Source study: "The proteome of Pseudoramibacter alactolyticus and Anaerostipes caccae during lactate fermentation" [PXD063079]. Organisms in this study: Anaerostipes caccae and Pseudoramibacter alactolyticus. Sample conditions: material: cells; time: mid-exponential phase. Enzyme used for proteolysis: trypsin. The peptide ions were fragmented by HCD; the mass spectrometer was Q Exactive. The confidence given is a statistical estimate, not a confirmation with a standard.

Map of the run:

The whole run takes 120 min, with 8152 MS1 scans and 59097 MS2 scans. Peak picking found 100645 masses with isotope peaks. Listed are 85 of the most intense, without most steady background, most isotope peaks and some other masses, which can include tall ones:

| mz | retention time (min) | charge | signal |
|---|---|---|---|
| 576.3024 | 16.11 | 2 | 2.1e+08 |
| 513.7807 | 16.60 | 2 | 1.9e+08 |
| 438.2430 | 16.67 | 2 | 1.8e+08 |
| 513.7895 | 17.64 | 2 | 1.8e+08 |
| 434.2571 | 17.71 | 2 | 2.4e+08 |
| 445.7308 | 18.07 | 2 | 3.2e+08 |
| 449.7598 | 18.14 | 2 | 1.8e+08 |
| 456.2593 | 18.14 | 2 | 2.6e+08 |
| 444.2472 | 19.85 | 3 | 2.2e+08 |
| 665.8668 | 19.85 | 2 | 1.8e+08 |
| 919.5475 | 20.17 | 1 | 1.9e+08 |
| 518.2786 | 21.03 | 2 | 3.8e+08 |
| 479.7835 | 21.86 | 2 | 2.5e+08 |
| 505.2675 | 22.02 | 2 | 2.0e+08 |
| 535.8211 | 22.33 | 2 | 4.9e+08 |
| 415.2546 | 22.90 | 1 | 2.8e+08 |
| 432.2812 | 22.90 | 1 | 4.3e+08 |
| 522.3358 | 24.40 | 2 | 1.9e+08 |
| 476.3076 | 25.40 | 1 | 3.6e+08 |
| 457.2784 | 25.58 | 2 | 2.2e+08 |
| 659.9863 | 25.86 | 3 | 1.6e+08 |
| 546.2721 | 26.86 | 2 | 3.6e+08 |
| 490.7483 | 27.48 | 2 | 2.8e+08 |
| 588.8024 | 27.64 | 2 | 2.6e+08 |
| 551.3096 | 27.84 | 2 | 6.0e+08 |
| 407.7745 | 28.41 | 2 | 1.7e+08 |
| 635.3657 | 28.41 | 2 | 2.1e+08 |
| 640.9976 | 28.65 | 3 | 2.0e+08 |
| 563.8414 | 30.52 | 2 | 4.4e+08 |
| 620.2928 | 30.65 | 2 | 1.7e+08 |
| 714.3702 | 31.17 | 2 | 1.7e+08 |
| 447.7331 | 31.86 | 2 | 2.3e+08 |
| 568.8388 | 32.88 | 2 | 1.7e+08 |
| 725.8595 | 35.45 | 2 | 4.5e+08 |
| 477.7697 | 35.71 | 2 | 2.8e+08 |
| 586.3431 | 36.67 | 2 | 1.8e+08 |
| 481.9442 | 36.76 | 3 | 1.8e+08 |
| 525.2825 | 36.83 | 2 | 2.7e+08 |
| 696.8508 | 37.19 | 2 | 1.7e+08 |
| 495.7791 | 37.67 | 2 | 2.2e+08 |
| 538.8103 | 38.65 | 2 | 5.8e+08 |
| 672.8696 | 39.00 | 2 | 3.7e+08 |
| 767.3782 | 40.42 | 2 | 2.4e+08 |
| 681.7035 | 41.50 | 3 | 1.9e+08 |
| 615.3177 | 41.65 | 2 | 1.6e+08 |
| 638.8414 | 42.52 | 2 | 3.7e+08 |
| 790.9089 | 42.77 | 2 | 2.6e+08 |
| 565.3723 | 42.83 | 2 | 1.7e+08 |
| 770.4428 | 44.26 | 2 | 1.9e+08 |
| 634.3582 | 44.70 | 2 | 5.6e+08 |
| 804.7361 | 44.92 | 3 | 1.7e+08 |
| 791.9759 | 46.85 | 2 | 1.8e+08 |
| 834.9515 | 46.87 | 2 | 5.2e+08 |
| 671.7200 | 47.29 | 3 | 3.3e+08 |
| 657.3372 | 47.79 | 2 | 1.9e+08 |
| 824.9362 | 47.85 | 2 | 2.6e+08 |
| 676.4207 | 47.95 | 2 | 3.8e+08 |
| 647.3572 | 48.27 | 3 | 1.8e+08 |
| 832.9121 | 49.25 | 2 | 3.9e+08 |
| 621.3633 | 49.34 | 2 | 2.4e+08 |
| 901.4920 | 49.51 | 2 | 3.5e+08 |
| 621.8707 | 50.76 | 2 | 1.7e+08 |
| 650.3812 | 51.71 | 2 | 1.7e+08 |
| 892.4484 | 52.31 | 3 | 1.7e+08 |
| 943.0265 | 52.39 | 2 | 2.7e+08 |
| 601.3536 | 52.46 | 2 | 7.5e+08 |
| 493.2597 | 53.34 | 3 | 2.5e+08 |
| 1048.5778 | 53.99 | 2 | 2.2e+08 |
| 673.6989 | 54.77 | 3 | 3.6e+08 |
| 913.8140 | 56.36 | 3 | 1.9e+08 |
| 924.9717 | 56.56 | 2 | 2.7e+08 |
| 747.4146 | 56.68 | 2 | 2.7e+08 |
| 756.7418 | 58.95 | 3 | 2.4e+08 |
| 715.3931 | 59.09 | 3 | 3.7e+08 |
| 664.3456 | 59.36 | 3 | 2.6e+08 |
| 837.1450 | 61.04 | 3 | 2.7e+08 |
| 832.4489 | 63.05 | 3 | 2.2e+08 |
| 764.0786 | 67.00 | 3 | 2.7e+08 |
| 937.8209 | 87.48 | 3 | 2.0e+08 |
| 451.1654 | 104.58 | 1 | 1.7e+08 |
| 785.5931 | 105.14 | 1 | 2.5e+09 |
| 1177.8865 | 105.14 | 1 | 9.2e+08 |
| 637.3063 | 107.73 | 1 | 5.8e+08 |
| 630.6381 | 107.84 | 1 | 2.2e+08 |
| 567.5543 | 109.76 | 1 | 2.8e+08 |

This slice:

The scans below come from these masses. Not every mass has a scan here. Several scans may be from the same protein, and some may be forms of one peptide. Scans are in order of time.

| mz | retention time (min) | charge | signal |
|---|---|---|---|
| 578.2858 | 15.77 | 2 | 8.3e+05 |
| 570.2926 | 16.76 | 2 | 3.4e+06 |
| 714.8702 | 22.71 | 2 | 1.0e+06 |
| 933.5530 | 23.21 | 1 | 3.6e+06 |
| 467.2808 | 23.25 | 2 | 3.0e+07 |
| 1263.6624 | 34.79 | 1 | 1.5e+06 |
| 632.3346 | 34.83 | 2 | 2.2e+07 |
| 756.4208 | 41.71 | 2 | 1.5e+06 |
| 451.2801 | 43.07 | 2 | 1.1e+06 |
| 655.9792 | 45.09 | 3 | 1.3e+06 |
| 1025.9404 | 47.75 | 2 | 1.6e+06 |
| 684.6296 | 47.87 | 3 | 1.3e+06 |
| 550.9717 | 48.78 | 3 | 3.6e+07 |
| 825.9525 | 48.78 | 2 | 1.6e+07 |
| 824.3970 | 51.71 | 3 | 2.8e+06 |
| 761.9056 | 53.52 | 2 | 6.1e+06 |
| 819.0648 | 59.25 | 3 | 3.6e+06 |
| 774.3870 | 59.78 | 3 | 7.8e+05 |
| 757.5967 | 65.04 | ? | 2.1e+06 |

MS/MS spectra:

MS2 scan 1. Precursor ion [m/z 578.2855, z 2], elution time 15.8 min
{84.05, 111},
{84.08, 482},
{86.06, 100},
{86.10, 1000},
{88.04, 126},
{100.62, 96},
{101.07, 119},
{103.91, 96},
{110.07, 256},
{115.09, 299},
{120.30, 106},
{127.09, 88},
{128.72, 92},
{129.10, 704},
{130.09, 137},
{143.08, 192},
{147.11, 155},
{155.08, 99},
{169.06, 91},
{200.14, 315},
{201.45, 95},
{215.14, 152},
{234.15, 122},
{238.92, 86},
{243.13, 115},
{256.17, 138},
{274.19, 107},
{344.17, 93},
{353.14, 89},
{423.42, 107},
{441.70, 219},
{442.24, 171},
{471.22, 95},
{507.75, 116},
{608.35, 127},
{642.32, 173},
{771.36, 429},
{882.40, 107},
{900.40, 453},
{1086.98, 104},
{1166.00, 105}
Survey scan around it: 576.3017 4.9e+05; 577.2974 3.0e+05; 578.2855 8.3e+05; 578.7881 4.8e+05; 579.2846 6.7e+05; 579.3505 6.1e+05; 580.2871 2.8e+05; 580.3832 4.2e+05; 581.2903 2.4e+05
Sequence: AALEEAEHASK
Chance of being right: 99%
Not ruled out: nothing close
Fragment assignments: imm(E-H2O) at 84.05, imm(K-NH3) at 84.08, imm(L/I) at 86.10, imm(H) at 110.07, a2 at 115.09, y1-H2O at 129.10, y1-NH3 at 130.09, b2 at 143.08, y1 at 147.11, int(LE-CO) at 215.14, y2 at 234.15, int(LE) at 243.13, b3 at 256.17, y8-H2O^2 at 441.70, y4 at 442.24, y6 at 642.32, y7 at 771.36, y8-H2O at 882.40, y8 at 900.40

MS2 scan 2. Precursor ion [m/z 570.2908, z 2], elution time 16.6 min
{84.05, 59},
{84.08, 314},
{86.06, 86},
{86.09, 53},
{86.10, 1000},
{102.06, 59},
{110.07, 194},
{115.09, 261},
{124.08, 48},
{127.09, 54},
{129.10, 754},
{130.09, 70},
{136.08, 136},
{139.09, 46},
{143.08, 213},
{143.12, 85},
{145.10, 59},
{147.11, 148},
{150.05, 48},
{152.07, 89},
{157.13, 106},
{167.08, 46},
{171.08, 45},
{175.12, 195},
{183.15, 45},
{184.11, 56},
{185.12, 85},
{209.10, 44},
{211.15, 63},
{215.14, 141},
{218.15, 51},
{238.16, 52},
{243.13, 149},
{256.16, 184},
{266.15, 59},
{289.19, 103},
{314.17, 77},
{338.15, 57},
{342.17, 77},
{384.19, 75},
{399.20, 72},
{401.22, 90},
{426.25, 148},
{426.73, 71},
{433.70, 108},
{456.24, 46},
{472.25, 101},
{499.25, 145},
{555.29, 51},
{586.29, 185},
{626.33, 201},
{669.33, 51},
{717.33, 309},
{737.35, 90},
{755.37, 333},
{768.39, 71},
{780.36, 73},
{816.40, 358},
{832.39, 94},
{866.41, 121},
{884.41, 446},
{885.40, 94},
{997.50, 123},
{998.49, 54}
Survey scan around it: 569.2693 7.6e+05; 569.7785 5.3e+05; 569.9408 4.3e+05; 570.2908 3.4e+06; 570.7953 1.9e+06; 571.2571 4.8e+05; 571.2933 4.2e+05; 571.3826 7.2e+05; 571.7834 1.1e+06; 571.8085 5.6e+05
Sequence: AALEEAEHAAK
Chance of being right: 99%
Not ruled out: nothing close
Fragment assignments: imm(E-H2O) at 84.05, imm(K-NH3) at 84.08, imm(L/I) at 86.10, imm(E) at 102.06, imm(H) at 110.07, a2 at 115.09, y1-H2O at 129.10, y1-NH3 at 130.09, b2 at 143.08, y1 at 147.11, int(HA) at 209.10, int(LE-CO) at 215.14, y2 at 218.15, b3-H2O at 238.16, int(LE) at 243.13, b3 at 256.16, y3 at 289.19, int(ALE) at 314.17, int(AEH) at 338.15, y4 at 426.25, y8-H2O^2 at 433.70, y9^2 at 499.25, y5 at 555.29, y6 at 626.33, y7-H2O at 737.35, y7 at 755.37, y8-H2O at 866.41, y8 at 884.41, y9 at 997.50

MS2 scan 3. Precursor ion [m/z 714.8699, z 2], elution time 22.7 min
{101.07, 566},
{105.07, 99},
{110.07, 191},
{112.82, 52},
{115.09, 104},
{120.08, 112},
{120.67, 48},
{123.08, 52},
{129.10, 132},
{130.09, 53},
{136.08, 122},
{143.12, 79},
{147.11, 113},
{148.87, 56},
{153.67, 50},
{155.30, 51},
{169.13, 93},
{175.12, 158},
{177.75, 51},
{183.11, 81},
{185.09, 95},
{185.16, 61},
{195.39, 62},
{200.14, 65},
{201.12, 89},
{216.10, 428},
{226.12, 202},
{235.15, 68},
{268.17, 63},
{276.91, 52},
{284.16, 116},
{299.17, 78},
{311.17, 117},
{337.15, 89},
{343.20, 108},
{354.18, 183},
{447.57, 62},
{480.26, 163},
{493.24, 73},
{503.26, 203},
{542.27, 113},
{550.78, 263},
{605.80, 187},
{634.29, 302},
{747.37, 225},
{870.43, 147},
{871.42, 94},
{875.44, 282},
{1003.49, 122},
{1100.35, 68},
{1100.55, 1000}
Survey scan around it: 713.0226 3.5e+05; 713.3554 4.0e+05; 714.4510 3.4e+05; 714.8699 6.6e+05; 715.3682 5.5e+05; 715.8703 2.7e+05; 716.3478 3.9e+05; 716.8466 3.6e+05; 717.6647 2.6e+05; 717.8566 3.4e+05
Sequence: LSQPQQIMAQER
Chance of being right: 99%
Not ruled out: nothing close
Fragment assignments: imm(Q) at 101.07, y1 at 175.12, b2-H2O at 183.11, b2 at 201.12, int(SQ) at 216.10, int(QP) at 226.12, b3-H2O at 311.17, int(QPQ) at 354.18, y8-H2O^2 at 493.24, y4 at 503.26, y9-NH3^2 at 542.27, y9^2 at 550.78, y10-H2O^2 at 605.80, y5 at 634.29, y6 at 747.37, y7 at 875.44, y8 at 1003.49, y9 at 1100.55

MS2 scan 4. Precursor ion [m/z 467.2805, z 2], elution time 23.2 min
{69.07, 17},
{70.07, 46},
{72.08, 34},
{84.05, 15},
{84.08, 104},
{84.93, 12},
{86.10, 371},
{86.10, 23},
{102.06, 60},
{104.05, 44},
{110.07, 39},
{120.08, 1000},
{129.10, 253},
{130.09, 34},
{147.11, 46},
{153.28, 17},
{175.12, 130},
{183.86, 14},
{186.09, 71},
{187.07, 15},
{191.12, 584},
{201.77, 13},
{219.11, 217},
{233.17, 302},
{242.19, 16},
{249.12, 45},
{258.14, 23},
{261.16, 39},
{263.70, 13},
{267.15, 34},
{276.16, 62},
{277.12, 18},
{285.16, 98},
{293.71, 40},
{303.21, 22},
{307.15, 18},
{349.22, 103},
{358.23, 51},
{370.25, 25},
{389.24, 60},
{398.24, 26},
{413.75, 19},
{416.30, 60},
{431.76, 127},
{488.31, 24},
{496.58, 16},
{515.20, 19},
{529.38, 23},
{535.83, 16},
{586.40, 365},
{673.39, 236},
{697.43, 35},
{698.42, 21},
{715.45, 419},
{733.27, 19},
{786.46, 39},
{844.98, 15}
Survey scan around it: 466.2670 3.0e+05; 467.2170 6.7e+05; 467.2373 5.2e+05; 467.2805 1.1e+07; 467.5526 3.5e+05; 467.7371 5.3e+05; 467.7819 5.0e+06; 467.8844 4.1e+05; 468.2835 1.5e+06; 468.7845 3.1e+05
Sequence: AFEGLLKR
Chance of being right: 99%
Not ruled out: nothing close
Fragment assignments: imm(E-H2O) at 84.05, imm(K-NH3) at 84.08, imm(L/I) at 86.10, imm(E) at 102.06, imm(F) at 120.08, y1 at 175.12, int(EG) at 187.07, a2 at 191.12, b2 at 219.11, int(LK) at 242.19, int(FE-CO) at 249.12, int(FE) at 277.12, y5^2 at 293.71, y2 at 303.21, y6-H2O^2 at 349.22, y6^2 at 358.23, y3 at 416.30, y7^2 at 431.76, y4 at 529.38, y5 at 586.40, y6-NH3 at 698.42, y6 at 715.45

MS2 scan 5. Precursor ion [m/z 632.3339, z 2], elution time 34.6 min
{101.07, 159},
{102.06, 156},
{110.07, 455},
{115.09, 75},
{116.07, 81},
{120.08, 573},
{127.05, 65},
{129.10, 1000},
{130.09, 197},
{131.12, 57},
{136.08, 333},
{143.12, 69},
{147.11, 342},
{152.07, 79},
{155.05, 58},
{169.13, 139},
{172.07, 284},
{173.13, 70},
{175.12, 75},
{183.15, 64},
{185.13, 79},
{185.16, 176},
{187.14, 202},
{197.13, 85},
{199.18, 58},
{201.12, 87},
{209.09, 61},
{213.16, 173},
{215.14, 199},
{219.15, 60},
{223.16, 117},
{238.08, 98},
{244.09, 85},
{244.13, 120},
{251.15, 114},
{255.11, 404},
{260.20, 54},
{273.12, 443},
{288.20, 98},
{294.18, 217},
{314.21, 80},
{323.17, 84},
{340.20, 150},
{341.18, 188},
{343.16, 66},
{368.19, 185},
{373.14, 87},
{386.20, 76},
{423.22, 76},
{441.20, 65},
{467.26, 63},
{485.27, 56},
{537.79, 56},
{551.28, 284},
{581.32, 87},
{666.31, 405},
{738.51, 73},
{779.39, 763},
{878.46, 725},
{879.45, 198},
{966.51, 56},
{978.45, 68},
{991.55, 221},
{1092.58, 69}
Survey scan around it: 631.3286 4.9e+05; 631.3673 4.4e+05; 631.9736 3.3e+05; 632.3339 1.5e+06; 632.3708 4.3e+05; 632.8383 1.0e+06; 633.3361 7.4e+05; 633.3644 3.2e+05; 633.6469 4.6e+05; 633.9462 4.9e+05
Sequence: GNTLVIDGAEFK
Chance of being right: 99%
Not ruled out: nothing close
Fragment assignments: imm(E) at 102.06, imm(F) at 120.08, y1-H2O at 129.10, y1-NH3 at 130.09, y1 at 147.11, b2-NH3 at 155.05, b2 at 172.07, int(LV-CO) at 185.16, int(TL-CO) at 187.14, int(TL-H2O) at 197.13, int(LV) at 213.16, int(TL) at 215.14, int(DGA) at 244.09, b3-H2O at 255.11, b3 at 273.12, y2 at 294.18, int(TLV) at 314.21, b4-H2O at 368.19, int(DGAE) at 373.14, b4 at 386.20, y3 at 423.22, b5-H2O at 467.26, b5 at 485.27, y10-H2O^2 at 537.79, y5 at 551.28, y6 at 666.31, y7 at 779.39, y8 at 878.46, y9 at 991.55

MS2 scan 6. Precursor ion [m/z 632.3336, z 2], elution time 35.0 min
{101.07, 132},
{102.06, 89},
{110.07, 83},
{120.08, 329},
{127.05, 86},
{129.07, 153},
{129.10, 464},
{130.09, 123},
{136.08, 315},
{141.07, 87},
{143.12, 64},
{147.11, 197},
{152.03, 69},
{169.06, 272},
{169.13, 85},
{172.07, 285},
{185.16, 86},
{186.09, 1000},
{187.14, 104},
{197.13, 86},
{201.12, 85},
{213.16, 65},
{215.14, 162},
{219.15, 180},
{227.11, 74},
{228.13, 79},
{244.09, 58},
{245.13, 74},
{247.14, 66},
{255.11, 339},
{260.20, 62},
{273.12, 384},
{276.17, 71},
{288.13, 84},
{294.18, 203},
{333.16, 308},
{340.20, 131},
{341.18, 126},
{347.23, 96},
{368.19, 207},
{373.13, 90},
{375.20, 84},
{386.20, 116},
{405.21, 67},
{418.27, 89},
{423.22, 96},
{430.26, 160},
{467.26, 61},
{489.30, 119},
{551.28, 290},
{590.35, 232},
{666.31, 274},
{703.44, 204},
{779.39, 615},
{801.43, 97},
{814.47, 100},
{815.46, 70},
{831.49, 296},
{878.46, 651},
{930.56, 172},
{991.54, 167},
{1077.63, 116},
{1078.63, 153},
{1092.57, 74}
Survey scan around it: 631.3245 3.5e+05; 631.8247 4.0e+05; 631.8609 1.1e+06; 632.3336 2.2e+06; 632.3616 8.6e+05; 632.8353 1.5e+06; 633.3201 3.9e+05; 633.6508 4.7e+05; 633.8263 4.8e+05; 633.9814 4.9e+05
The same precursor as scan 5 and at about the same time. Recurring here: scan 5's y1, y2, y3, y5, y6, y7, y8 and y9.
Sequence: GNTLVIDGAEFK
Chance of being right: 99%
Not ruled out: nothing close
Fragment assignments: int(GA-CO) at 101.07, imm(E) at 102.06, imm(F) at 120.08, int(GA) at 129.07, y1-H2O at 129.10, y1-NH3 at 130.09, y1 at 147.11, b2 at 172.07, int(LV-CO) at 185.16, int(TL-CO) at 187.14, int(TL-H2O) at 197.13, int(LV) at 213.16, int(TL) at 215.14, int(DGA) at 244.09, a3 at 245.13, b3-H2O at 255.11, b3 at 273.12, y2-H2O at 276.17, y2 at 294.18, b4-H2O at 368.19, int(DGAE) at 373.13, b4 at 386.20, y3-H2O at 405.21, y3 at 423.22, b5-H2O at 467.26, y5 at 551.28, y6 at 666.31, y7 at 779.39, y8 at 878.46, y9 at 991.54
Apparently also in the isolation window: GQFVQITAASLK, charge 2, m/z 631.86; its peaks: b2 at 186.09, y2 at 260.20, b3 at 333.16, y3 at 347.23, y4 at 418.27, y5 at 489.30, y6 at 590.35, y8 at 831.49, y9 at 930.56, y10 at 1077.63

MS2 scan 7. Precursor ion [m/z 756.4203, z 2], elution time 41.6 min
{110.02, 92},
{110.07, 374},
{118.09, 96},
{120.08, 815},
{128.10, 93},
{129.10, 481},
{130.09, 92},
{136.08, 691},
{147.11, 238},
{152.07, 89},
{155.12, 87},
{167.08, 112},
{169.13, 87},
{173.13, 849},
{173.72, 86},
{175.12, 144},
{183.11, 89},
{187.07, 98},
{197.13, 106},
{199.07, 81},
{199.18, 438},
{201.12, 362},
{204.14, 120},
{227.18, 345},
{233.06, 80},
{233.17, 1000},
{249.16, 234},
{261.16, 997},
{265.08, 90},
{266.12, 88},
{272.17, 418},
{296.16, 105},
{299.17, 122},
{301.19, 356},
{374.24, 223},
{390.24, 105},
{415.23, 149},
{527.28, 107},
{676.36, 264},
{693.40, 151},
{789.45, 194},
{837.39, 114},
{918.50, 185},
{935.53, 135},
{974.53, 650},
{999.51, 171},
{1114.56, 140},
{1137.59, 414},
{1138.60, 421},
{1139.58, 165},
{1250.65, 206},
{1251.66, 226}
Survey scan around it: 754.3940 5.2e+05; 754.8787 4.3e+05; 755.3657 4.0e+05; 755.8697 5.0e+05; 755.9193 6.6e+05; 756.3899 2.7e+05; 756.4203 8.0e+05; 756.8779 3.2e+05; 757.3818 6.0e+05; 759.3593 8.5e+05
Sequence: FLLYGGAINTAGSVK isolated at M+1
Chance of being right: 99%
Not ruled out: nothing close
Fragment assignments: imm(F) at 120.08, y1-H2O at 129.10, y1-NH3 at 130.09, imm(Y) at 136.08, y1 at 147.11, int(LL-CO) at 199.18, int(LL) at 227.18, a2 at 233.17, b2 at 261.16, b3 at 374.24, y4 at 390.24, y7 at 676.36, y8 at 789.45, y11 at 974.53, y12 at 1137.59, y12 M+1 at 1138.60

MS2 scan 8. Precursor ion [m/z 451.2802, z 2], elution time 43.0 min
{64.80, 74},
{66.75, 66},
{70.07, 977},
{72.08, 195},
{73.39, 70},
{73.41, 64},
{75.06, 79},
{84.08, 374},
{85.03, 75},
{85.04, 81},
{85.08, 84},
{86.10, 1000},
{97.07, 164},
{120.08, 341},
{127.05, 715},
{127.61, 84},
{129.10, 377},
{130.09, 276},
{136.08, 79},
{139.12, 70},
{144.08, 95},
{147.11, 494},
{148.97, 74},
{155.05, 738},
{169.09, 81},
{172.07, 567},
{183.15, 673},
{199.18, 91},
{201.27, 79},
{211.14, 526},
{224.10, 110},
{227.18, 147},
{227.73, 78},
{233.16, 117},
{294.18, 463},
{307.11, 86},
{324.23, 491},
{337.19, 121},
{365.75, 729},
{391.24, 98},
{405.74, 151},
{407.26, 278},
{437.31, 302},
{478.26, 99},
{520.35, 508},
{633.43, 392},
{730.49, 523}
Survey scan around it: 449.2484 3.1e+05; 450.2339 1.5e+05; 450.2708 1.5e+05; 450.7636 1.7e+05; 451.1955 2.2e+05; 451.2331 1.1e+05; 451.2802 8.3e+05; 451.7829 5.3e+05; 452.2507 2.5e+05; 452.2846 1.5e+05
Sequence: GNPLLLFK
Chance of being right: 99%
Not ruled out: nothing close
Fragment assignments: imm(P) at 70.07, imm(K-NH3) at 84.08, imm(L/I) at 86.10, imm(F) at 120.08, y1-H2O at 129.10, y1-NH3 at 130.09, a2 at 144.08, y1 at 147.11, b2-NH3 at 155.05, b2 at 172.07, int(PL-CO) at 183.15, int(LL-CO) at 199.18, int(PL) at 211.14, int(LL) at 227.18, y2 at 294.18, int(PLL) at 324.23, y6^2 at 365.75, y3 at 407.26, int(PLLL) at 437.31, y4 at 520.35, y5 at 633.43, y6 at 730.49

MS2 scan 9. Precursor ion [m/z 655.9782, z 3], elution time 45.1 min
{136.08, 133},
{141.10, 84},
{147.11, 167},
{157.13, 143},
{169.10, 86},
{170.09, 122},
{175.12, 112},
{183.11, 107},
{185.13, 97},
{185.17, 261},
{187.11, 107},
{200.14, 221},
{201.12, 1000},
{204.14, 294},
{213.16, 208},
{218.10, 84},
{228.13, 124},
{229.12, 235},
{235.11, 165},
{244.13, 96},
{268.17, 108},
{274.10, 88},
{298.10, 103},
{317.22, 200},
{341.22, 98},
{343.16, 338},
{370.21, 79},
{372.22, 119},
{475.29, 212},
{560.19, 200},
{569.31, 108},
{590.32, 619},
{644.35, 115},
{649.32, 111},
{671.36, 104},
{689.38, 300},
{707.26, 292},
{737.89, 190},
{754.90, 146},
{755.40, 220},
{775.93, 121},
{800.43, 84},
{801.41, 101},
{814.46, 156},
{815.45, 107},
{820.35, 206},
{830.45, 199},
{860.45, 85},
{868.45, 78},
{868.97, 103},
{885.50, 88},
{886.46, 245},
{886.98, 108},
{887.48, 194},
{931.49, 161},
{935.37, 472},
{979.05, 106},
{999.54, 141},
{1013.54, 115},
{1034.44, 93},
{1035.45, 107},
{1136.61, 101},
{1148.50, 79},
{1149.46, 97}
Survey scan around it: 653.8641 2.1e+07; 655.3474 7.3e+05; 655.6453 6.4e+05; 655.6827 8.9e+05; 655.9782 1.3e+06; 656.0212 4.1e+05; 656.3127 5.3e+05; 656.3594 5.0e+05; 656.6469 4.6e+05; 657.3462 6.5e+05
Sequence: DFC[Carbamidomethyl]HFIDVNQVDGTIGK isolated at M+1
Chance of being right: 99%
Not ruled out: nothing close
Fragment assignments: y1 at 147.11, y2-NH3 at 187.11, int(QV-CO) at 200.14, y4-NH3^2 at 201.12, y2 at 204.14, int(QV) at 228.13, int(ID) at 229.12, a2 at 235.11, int(DGT) at 274.10, int(C[Carbamidomethyl]H) at 298.10, y3 at 317.22, int(QVD) at 343.16, y5 at 475.29, b4 at 560.19, y6 at 590.32, y7 at 689.38, b5 at 707.26, b6 at 820.35, y9 at 931.49, b7 at 935.37, b8 at 1034.44, b8 M+1 at 1035.45

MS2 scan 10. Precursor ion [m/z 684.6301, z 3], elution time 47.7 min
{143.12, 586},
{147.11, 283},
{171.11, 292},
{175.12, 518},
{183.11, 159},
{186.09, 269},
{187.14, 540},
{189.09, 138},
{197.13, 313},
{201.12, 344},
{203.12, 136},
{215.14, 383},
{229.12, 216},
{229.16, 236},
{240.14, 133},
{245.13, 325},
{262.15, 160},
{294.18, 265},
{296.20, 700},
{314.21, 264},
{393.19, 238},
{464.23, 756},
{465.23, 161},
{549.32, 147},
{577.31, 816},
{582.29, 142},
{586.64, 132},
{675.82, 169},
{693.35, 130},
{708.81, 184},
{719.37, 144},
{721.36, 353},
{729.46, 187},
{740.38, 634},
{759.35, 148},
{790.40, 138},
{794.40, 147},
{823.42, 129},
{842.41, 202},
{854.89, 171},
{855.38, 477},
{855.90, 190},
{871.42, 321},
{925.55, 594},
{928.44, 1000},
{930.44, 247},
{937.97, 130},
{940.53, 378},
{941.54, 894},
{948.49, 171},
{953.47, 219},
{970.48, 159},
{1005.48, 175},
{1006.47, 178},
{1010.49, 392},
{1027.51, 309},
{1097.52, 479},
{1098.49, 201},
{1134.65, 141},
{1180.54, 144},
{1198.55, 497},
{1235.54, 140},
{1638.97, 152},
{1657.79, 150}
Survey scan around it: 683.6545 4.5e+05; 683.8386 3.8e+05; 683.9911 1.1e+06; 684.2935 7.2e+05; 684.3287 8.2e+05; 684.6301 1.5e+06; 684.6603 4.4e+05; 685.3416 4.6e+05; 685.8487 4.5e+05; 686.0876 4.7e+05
Sequence: ANFEGEC[Carbamidomethyl]SEVGMYLAMSR isolated at M+1
Chance of being right: 99%
Not ruled out: nothing close
Fragment assignments: y1 at 175.12, b2 at 186.09, y2-NH3 at 245.13, y2 at 262.15, y3 at 393.19, y4 at 464.23, y5 at 577.31, y6 at 740.38, y7 at 871.42, y8 at 928.44, y9-NH3 at 1010.49, y9 at 1027.51

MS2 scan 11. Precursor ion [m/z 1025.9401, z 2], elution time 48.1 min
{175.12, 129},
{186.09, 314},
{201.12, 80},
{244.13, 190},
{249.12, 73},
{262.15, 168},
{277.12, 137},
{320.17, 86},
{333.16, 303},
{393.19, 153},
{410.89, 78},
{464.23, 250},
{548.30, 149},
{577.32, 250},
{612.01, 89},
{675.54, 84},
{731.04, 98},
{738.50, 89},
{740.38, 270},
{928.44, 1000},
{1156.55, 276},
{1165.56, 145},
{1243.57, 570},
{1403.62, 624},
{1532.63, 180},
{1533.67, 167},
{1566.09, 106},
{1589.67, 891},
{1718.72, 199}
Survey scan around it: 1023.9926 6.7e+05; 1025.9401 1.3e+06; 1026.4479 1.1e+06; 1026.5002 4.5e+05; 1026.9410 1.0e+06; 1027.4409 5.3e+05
Sequence: ANFEGEC[Carbamidomethyl]SEVGMYLAMSR
Chance of being right: 99%
Not ruled out: nothing close
Fragment assignments: y1 at 175.12, b2 at 186.09, int(FE-CO) at 249.12, y2 at 262.15, int(FE) at 277.12, b3 at 333.16, y3 at 393.19, y4 at 464.23, y5 at 577.32, y6 at 740.38, y8 at 928.44, y10 at 1156.55, y11 at 1243.57, y12 at 1403.62, y13 at 1532.63, y14 at 1589.67, y15 at 1718.72

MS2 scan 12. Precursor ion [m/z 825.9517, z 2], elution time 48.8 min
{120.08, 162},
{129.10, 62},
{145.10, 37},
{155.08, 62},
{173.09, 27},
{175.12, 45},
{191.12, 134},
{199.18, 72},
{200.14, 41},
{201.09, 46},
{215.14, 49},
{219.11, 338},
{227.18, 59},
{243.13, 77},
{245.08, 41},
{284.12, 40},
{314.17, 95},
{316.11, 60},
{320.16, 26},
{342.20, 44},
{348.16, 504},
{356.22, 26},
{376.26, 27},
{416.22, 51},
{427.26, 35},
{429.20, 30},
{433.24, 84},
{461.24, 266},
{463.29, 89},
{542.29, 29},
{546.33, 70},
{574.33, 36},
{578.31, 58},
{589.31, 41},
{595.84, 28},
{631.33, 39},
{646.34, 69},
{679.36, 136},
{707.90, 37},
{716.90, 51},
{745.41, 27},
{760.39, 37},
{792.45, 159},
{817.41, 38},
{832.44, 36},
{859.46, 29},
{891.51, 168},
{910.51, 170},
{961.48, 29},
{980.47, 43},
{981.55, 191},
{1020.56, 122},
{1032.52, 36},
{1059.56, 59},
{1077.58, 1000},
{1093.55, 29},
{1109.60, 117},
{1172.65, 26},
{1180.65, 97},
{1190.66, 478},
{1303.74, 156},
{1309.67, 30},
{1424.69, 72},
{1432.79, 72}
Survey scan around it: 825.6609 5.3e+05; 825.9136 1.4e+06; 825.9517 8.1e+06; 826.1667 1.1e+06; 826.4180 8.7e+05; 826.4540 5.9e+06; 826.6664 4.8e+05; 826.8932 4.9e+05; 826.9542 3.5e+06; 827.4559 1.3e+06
Sequence: FAELLGEVLTDSTKK
Chance of being right: 99%
Not ruled out: nothing close
Fragment assignments: imm(F) at 120.08, y1-H2O at 129.10, int(AE-CO) at 173.09, a2 at 191.12, int(LL-CO) at 199.18, int(AE) at 201.09, int(LT) at 215.14, b2 at 219.11, int(LL) at 227.18, int(EL) at 243.13, int(AEL) at 314.17, a3 at 320.16, int(EVL) at 342.20, b3 at 348.16, int(ELL) at 356.22, y3 at 376.26, int(AELL) at 427.26, a4 at 433.24, b4 at 461.24, y4 at 463.29, a5 at 546.33, b5 at 574.33, y5 at 578.31, y11^2 at 595.84, y6 at 679.36, y13-H2O^2 at 707.90, y13^2 at 716.90, b7 at 760.39, y7 at 792.45, b8 at 859.46, y8 at 891.51, y9 at 1020.56, y10-H2O at 1059.56, y10 at 1077.58, y11-H2O at 1172.65, y11 at 1190.66, y12 at 1303.74, y13 at 1432.79

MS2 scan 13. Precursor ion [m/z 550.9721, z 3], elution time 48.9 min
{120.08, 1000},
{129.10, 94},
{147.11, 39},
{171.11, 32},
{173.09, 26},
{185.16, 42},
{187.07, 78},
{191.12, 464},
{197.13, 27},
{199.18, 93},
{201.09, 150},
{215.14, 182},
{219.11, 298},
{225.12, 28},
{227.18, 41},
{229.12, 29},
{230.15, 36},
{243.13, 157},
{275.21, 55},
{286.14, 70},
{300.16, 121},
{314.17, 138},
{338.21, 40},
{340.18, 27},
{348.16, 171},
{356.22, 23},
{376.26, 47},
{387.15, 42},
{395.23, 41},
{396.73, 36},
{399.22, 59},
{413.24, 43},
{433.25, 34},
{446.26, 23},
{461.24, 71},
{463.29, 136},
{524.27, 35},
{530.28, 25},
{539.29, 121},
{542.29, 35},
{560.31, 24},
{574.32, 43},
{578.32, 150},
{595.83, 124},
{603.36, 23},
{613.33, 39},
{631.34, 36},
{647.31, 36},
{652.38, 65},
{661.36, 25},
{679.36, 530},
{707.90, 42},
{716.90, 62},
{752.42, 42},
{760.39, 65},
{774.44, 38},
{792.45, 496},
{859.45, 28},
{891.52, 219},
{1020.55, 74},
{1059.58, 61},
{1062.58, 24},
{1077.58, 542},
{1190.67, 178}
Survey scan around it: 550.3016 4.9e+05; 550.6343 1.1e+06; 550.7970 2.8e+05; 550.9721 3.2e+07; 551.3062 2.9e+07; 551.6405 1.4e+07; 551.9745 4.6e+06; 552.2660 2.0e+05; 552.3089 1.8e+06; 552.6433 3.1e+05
The same neutral mass as scan 12, in a different charge state and at about the same time. Recurring here: that scan's y6, y7, y8, y9, y10, y11, y11^2 and y13^2.
Sequence: FAELLGEVLTDSTKK
Chance of being right: 99%
Not ruled out: nothing close
Fragment assignments: imm(F) at 120.08, y1-H2O at 129.10, y1 at 147.11, int(LG) at 171.11, int(AE-CO) at 173.09, int(GE) at 187.07, a2 at 191.12, int(LT-H2O) at 197.13, int(LL-CO) at 199.18, int(AE) at 201.09, int(LT) at 215.14, b2 at 219.11, int(EL-H2O) at 225.12, int(LL) at 227.18, int(EV) at 229.12, int(TK) at 230.15, int(EL) at 243.13, y2 at 275.21, int(GEV) at 286.14, int(LGE) at 300.16, int(AEL) at 314.17, int(ELL-H2O) at 338.21, y6^2 at 340.18, b3 at 348.16, int(ELL) at 356.22, y3 at 376.26, y7^2 at 396.73, int(LGEV) at 399.22, int(ELLG) at 413.24, a4 at 433.25, y8^2 at 446.26, b4 at 461.24, y4 at 463.29, y10-H2O^2 at 530.28, y10^2 at 539.29, y5-H2O at 560.31, b5 at 574.32, y5 at 578.32, y11^2 at 595.83, b6 at 631.34, y12^2 at 652.38, y6-H2O at 661.36, y6 at 679.36, y13-H2O^2 at 707.90, y13^2 at 716.90, y14^2 at 752.42, b7 at 760.39, y7-H2O at 774.44, y7 at 792.45, b8 at 859.45, y8 at 891.52, y9 at 1020.55, y10-H2O at 1059.58, y10 at 1077.58, y11 at 1190.67

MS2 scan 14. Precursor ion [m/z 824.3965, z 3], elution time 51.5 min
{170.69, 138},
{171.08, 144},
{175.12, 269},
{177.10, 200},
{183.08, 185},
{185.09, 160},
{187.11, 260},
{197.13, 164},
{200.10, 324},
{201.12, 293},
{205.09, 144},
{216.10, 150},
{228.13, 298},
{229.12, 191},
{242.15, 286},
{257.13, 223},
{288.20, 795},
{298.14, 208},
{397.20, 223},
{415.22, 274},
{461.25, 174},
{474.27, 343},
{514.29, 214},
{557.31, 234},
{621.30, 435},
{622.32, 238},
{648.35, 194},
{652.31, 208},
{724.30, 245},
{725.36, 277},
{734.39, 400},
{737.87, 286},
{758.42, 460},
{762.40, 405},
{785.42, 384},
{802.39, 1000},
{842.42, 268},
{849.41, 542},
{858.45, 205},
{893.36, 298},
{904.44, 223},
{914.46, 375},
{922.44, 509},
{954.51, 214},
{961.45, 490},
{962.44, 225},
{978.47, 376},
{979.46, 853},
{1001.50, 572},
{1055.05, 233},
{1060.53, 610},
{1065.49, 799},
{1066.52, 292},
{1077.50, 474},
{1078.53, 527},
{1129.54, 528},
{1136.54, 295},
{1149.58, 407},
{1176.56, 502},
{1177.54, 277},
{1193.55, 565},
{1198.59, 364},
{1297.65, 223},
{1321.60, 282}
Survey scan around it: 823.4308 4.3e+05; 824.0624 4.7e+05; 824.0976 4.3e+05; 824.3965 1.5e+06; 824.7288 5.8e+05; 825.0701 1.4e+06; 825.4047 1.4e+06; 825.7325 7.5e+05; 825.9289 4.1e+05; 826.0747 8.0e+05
Sequence: EWAAEHVVGVAQGASEDIM[Oxidation]ADLR isolated at M+1
Chance of being right: 99%
Not ruled out: nothing close
Fragment assignments: y1 at 175.12, int(AQ) at 200.10, int(DI-CO) at 201.12, int(GAS) at 216.10, int(GVA) at 228.13, int(DI) at 229.12, int(AQG) at 257.13, y2 at 288.20, y4 at 474.27, y5-CH4SO at 557.31, y5 at 621.30, y12-H2O^2 at 652.31, b6 at 724.30, y6 at 734.39, b15-H2O^2 at 737.87, y7-CH4SO at 785.42, b16-H2O^2 at 802.39, y7 at 849.41, b8-H2O at 904.44, y8-CH4SO at 914.46, b8 at 922.44, b9-H2O at 961.45, y8 at 978.47, b9 at 979.46, b10-H2O at 1060.53, y9 at 1065.49, b10 at 1078.53, y11-CH4SO at 1129.54, y10 at 1136.54, b11 at 1149.58, y11 at 1193.55, y12 at 1321.60

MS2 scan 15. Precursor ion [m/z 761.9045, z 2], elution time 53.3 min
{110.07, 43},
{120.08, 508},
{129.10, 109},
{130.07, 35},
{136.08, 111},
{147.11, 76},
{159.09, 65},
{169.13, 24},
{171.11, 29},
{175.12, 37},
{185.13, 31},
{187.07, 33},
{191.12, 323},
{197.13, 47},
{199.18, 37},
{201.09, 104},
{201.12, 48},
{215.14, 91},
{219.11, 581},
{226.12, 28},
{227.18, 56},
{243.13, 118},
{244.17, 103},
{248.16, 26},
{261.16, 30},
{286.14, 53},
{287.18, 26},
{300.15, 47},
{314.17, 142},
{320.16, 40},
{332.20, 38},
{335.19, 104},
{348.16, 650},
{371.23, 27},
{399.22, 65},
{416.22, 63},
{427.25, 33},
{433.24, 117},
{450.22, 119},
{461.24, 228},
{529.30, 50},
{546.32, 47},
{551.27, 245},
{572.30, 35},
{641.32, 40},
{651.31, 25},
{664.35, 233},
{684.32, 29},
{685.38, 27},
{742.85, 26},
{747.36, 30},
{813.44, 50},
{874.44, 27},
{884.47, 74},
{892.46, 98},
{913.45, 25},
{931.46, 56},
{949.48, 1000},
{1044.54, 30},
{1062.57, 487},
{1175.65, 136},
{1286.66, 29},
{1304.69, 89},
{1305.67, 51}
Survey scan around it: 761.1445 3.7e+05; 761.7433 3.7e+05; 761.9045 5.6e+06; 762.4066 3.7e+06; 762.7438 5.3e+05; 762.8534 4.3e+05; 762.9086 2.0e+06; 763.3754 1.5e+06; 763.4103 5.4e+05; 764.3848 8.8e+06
Against scan 12, the neutral mass is about 128.09 Da lighter. Recurring here: that scan's b2, b3 and b4. Shifted by that mass: scan 12's y3 to 248.16 (y2 here), y4 to 335.19 (y3 here), y5 to 450.22 (y4 here), y6 to 551.27 (y5 here), y7 to 664.35 (y6 here).
Sequence: FAELLGEVLTDSTK
Chance of being right: 99%
Not ruled out: nothing close
Fragment assignments: imm(F) at 120.08, y1-H2O at 129.10, y1 at 147.11, int(LG) at 171.11, int(GE) at 187.07, a2 at 191.12, int(LT-H2O) at 197.13, int(LL-CO) at 199.18, int(AE) at 201.09, int(LT) at 215.14, b2 at 219.11, int(LL) at 227.18, int(EL) at 243.13, y2 at 248.16, int(GEV) at 286.14, int(LGE) at 300.15, int(AEL) at 314.17, a3 at 320.16, y3 at 335.19, b3 at 348.16, int(LGEV) at 399.22, int(AELL) at 427.25, a4 at 433.24, y4 at 450.22, b4 at 461.24, y5 at 551.27, y6 at 664.35, y8-H2O at 874.44, y8 at 892.46, y9 at 949.48, y10 at 1062.57, y11 at 1175.65, y12 at 1304.69

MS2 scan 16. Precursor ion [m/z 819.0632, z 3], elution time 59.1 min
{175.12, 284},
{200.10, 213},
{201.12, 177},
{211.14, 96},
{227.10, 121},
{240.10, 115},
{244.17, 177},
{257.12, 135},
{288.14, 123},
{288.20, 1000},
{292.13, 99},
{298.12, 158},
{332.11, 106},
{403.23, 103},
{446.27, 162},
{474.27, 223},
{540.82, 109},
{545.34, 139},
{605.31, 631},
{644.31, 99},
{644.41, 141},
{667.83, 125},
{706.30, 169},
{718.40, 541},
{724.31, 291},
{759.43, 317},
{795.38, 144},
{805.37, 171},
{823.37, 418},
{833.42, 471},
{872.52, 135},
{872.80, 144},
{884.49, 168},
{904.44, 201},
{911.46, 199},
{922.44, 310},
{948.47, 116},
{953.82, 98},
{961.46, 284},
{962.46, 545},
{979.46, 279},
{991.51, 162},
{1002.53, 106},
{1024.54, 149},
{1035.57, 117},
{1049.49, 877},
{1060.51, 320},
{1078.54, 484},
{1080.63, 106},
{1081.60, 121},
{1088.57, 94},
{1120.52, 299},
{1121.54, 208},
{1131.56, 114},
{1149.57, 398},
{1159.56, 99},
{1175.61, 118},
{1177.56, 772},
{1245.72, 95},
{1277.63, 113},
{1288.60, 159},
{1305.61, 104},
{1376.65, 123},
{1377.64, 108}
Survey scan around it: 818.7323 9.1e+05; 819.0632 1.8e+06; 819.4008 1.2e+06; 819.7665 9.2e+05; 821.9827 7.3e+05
Sequence: EWAAEHVVGVAQGASEDIMADLR isolated at M+1
Chance of being right: 99%
Not ruled out: nothing close
Fragment assignments: y1 at 175.12, int(AQ) at 200.10, int(AQG) at 257.12, a2 at 288.14, y2 at 288.20, b2-H2O at 298.12, int(SED) at 332.11, y3 at 403.23, y4 at 474.27, y5 at 605.31, y12-H2O^2 at 644.31, b13^2 at 667.83, b6-H2O at 706.30, y6 at 718.40, b6 at 724.31, a7 at 795.38, b7-H2O at 805.37, b7 at 823.37, y7 at 833.42, b8-H2O at 904.44, b8 at 922.44, b9-H2O at 961.46, y8 at 962.46, b9 at 979.46, y9 at 1049.49, b10-H2O at 1060.51, b10 at 1078.54, y10 at 1120.52, b11-H2O at 1131.56, b11 at 1149.57, y11-H2O at 1159.56, y11 at 1177.56, b12 at 1277.63, y12-NH3 at 1288.60, y12 at 1305.61, y13 at 1376.65

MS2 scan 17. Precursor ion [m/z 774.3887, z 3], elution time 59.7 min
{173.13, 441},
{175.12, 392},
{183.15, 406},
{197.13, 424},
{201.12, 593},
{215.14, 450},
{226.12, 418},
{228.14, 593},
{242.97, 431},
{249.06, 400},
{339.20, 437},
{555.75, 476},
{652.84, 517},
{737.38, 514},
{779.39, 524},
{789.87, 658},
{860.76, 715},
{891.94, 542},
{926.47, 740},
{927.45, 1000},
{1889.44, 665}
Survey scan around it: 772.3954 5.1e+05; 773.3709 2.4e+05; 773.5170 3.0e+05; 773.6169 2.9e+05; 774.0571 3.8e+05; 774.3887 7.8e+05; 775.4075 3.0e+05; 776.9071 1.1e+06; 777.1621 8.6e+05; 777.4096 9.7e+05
Sequence: no reliable match

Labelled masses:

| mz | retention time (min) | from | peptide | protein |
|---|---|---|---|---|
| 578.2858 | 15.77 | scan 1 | AALEEAEHASK | Rubredoxin (B0MHL9) |
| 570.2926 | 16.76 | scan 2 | AALEEAEHAAK | a variant or close relative of Rubredoxin (B0MHL9) |
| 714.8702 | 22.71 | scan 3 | LSQPQQIMAQER | prfC |
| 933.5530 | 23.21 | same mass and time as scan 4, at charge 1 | AFEGLLKR | Rubredoxin (B0MHL9) |
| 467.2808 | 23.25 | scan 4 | AFEGLLKR | Rubredoxin (B0MHL9) |
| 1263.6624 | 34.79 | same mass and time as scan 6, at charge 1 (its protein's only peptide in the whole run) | GNTLVIDGAEFK | PTS system, glucitol/sorbitol-specific, IIA component (B0MGB4) (rests on one peptide) |
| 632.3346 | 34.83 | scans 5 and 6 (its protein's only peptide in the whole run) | GNTLVIDGAEFK | PTS system, glucitol/sorbitol-specific, IIA component (B0MGB4) (rests on one peptide) |
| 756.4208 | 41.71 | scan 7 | FLLYGGAINTAGSVK isolated at M+1 | prfC |
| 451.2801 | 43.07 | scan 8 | GNPLLLFK | prfC |
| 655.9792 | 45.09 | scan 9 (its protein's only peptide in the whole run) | DFC[Carbamidomethyl]HFIDVNQVDGTIGK isolated at M+1 | PTS system, glucitol/sorbitol-specific, IIA component (B0MGB4) (rests on one peptide) |
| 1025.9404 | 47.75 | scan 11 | ANFEGEC[Carbamidomethyl]SEVGMYLAMSR | Rubredoxin (B0MHL9) |
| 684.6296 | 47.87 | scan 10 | ANFEGEC[Carbamidomethyl]SEVGMYLAMSR isolated at M+1 | Rubredoxin (B0MHL9) |
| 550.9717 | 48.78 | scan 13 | FAELLGEVLTDSTKK | a variant or close relative of Rubredoxin (B0MHL9) |
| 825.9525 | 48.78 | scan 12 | FAELLGEVLTDSTKK | a variant or close relative of Rubredoxin (B0MHL9) |
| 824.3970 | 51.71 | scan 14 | EWAAEHVVGVAQGASEDIM[Oxidation]ADLR isolated at M+1 | Rubredoxin (B0MHL9) |
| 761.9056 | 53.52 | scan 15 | FAELLGEVLTDSTK | a variant or close relative of Rubredoxin (B0MHL9) |
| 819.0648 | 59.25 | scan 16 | EWAAEHVVGVAQGASEDIMADLR isolated at M+1 | Rubredoxin (B0MHL9) |
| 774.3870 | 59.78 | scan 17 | unknown | - |
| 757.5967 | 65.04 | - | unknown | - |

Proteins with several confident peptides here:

- Scans 1, 2, 4, 10, 11, 12, 13, 14, 15 and 16: 7 peptides of Rubredoxin (ANACAC_02981, B0MHL9, Anaerostipes caccae) or of its close relatives.
- Scans 3, 7 and 8: 3 peptides of Peptide chain release factor 3 (prfC, B0MJJ9, Anaerostipes caccae). These scans cover residues 32-46, 342-353 and 501-508 of its 531 residues.
- Scans 5, 6 and 9: 2 peptides of PTS system, glucitol/sorbitol-specific, IIA component (ANACAC_02624, B0MGB4, Anaerostipes caccae). These scans cover residues 39-67 of its 122 residues.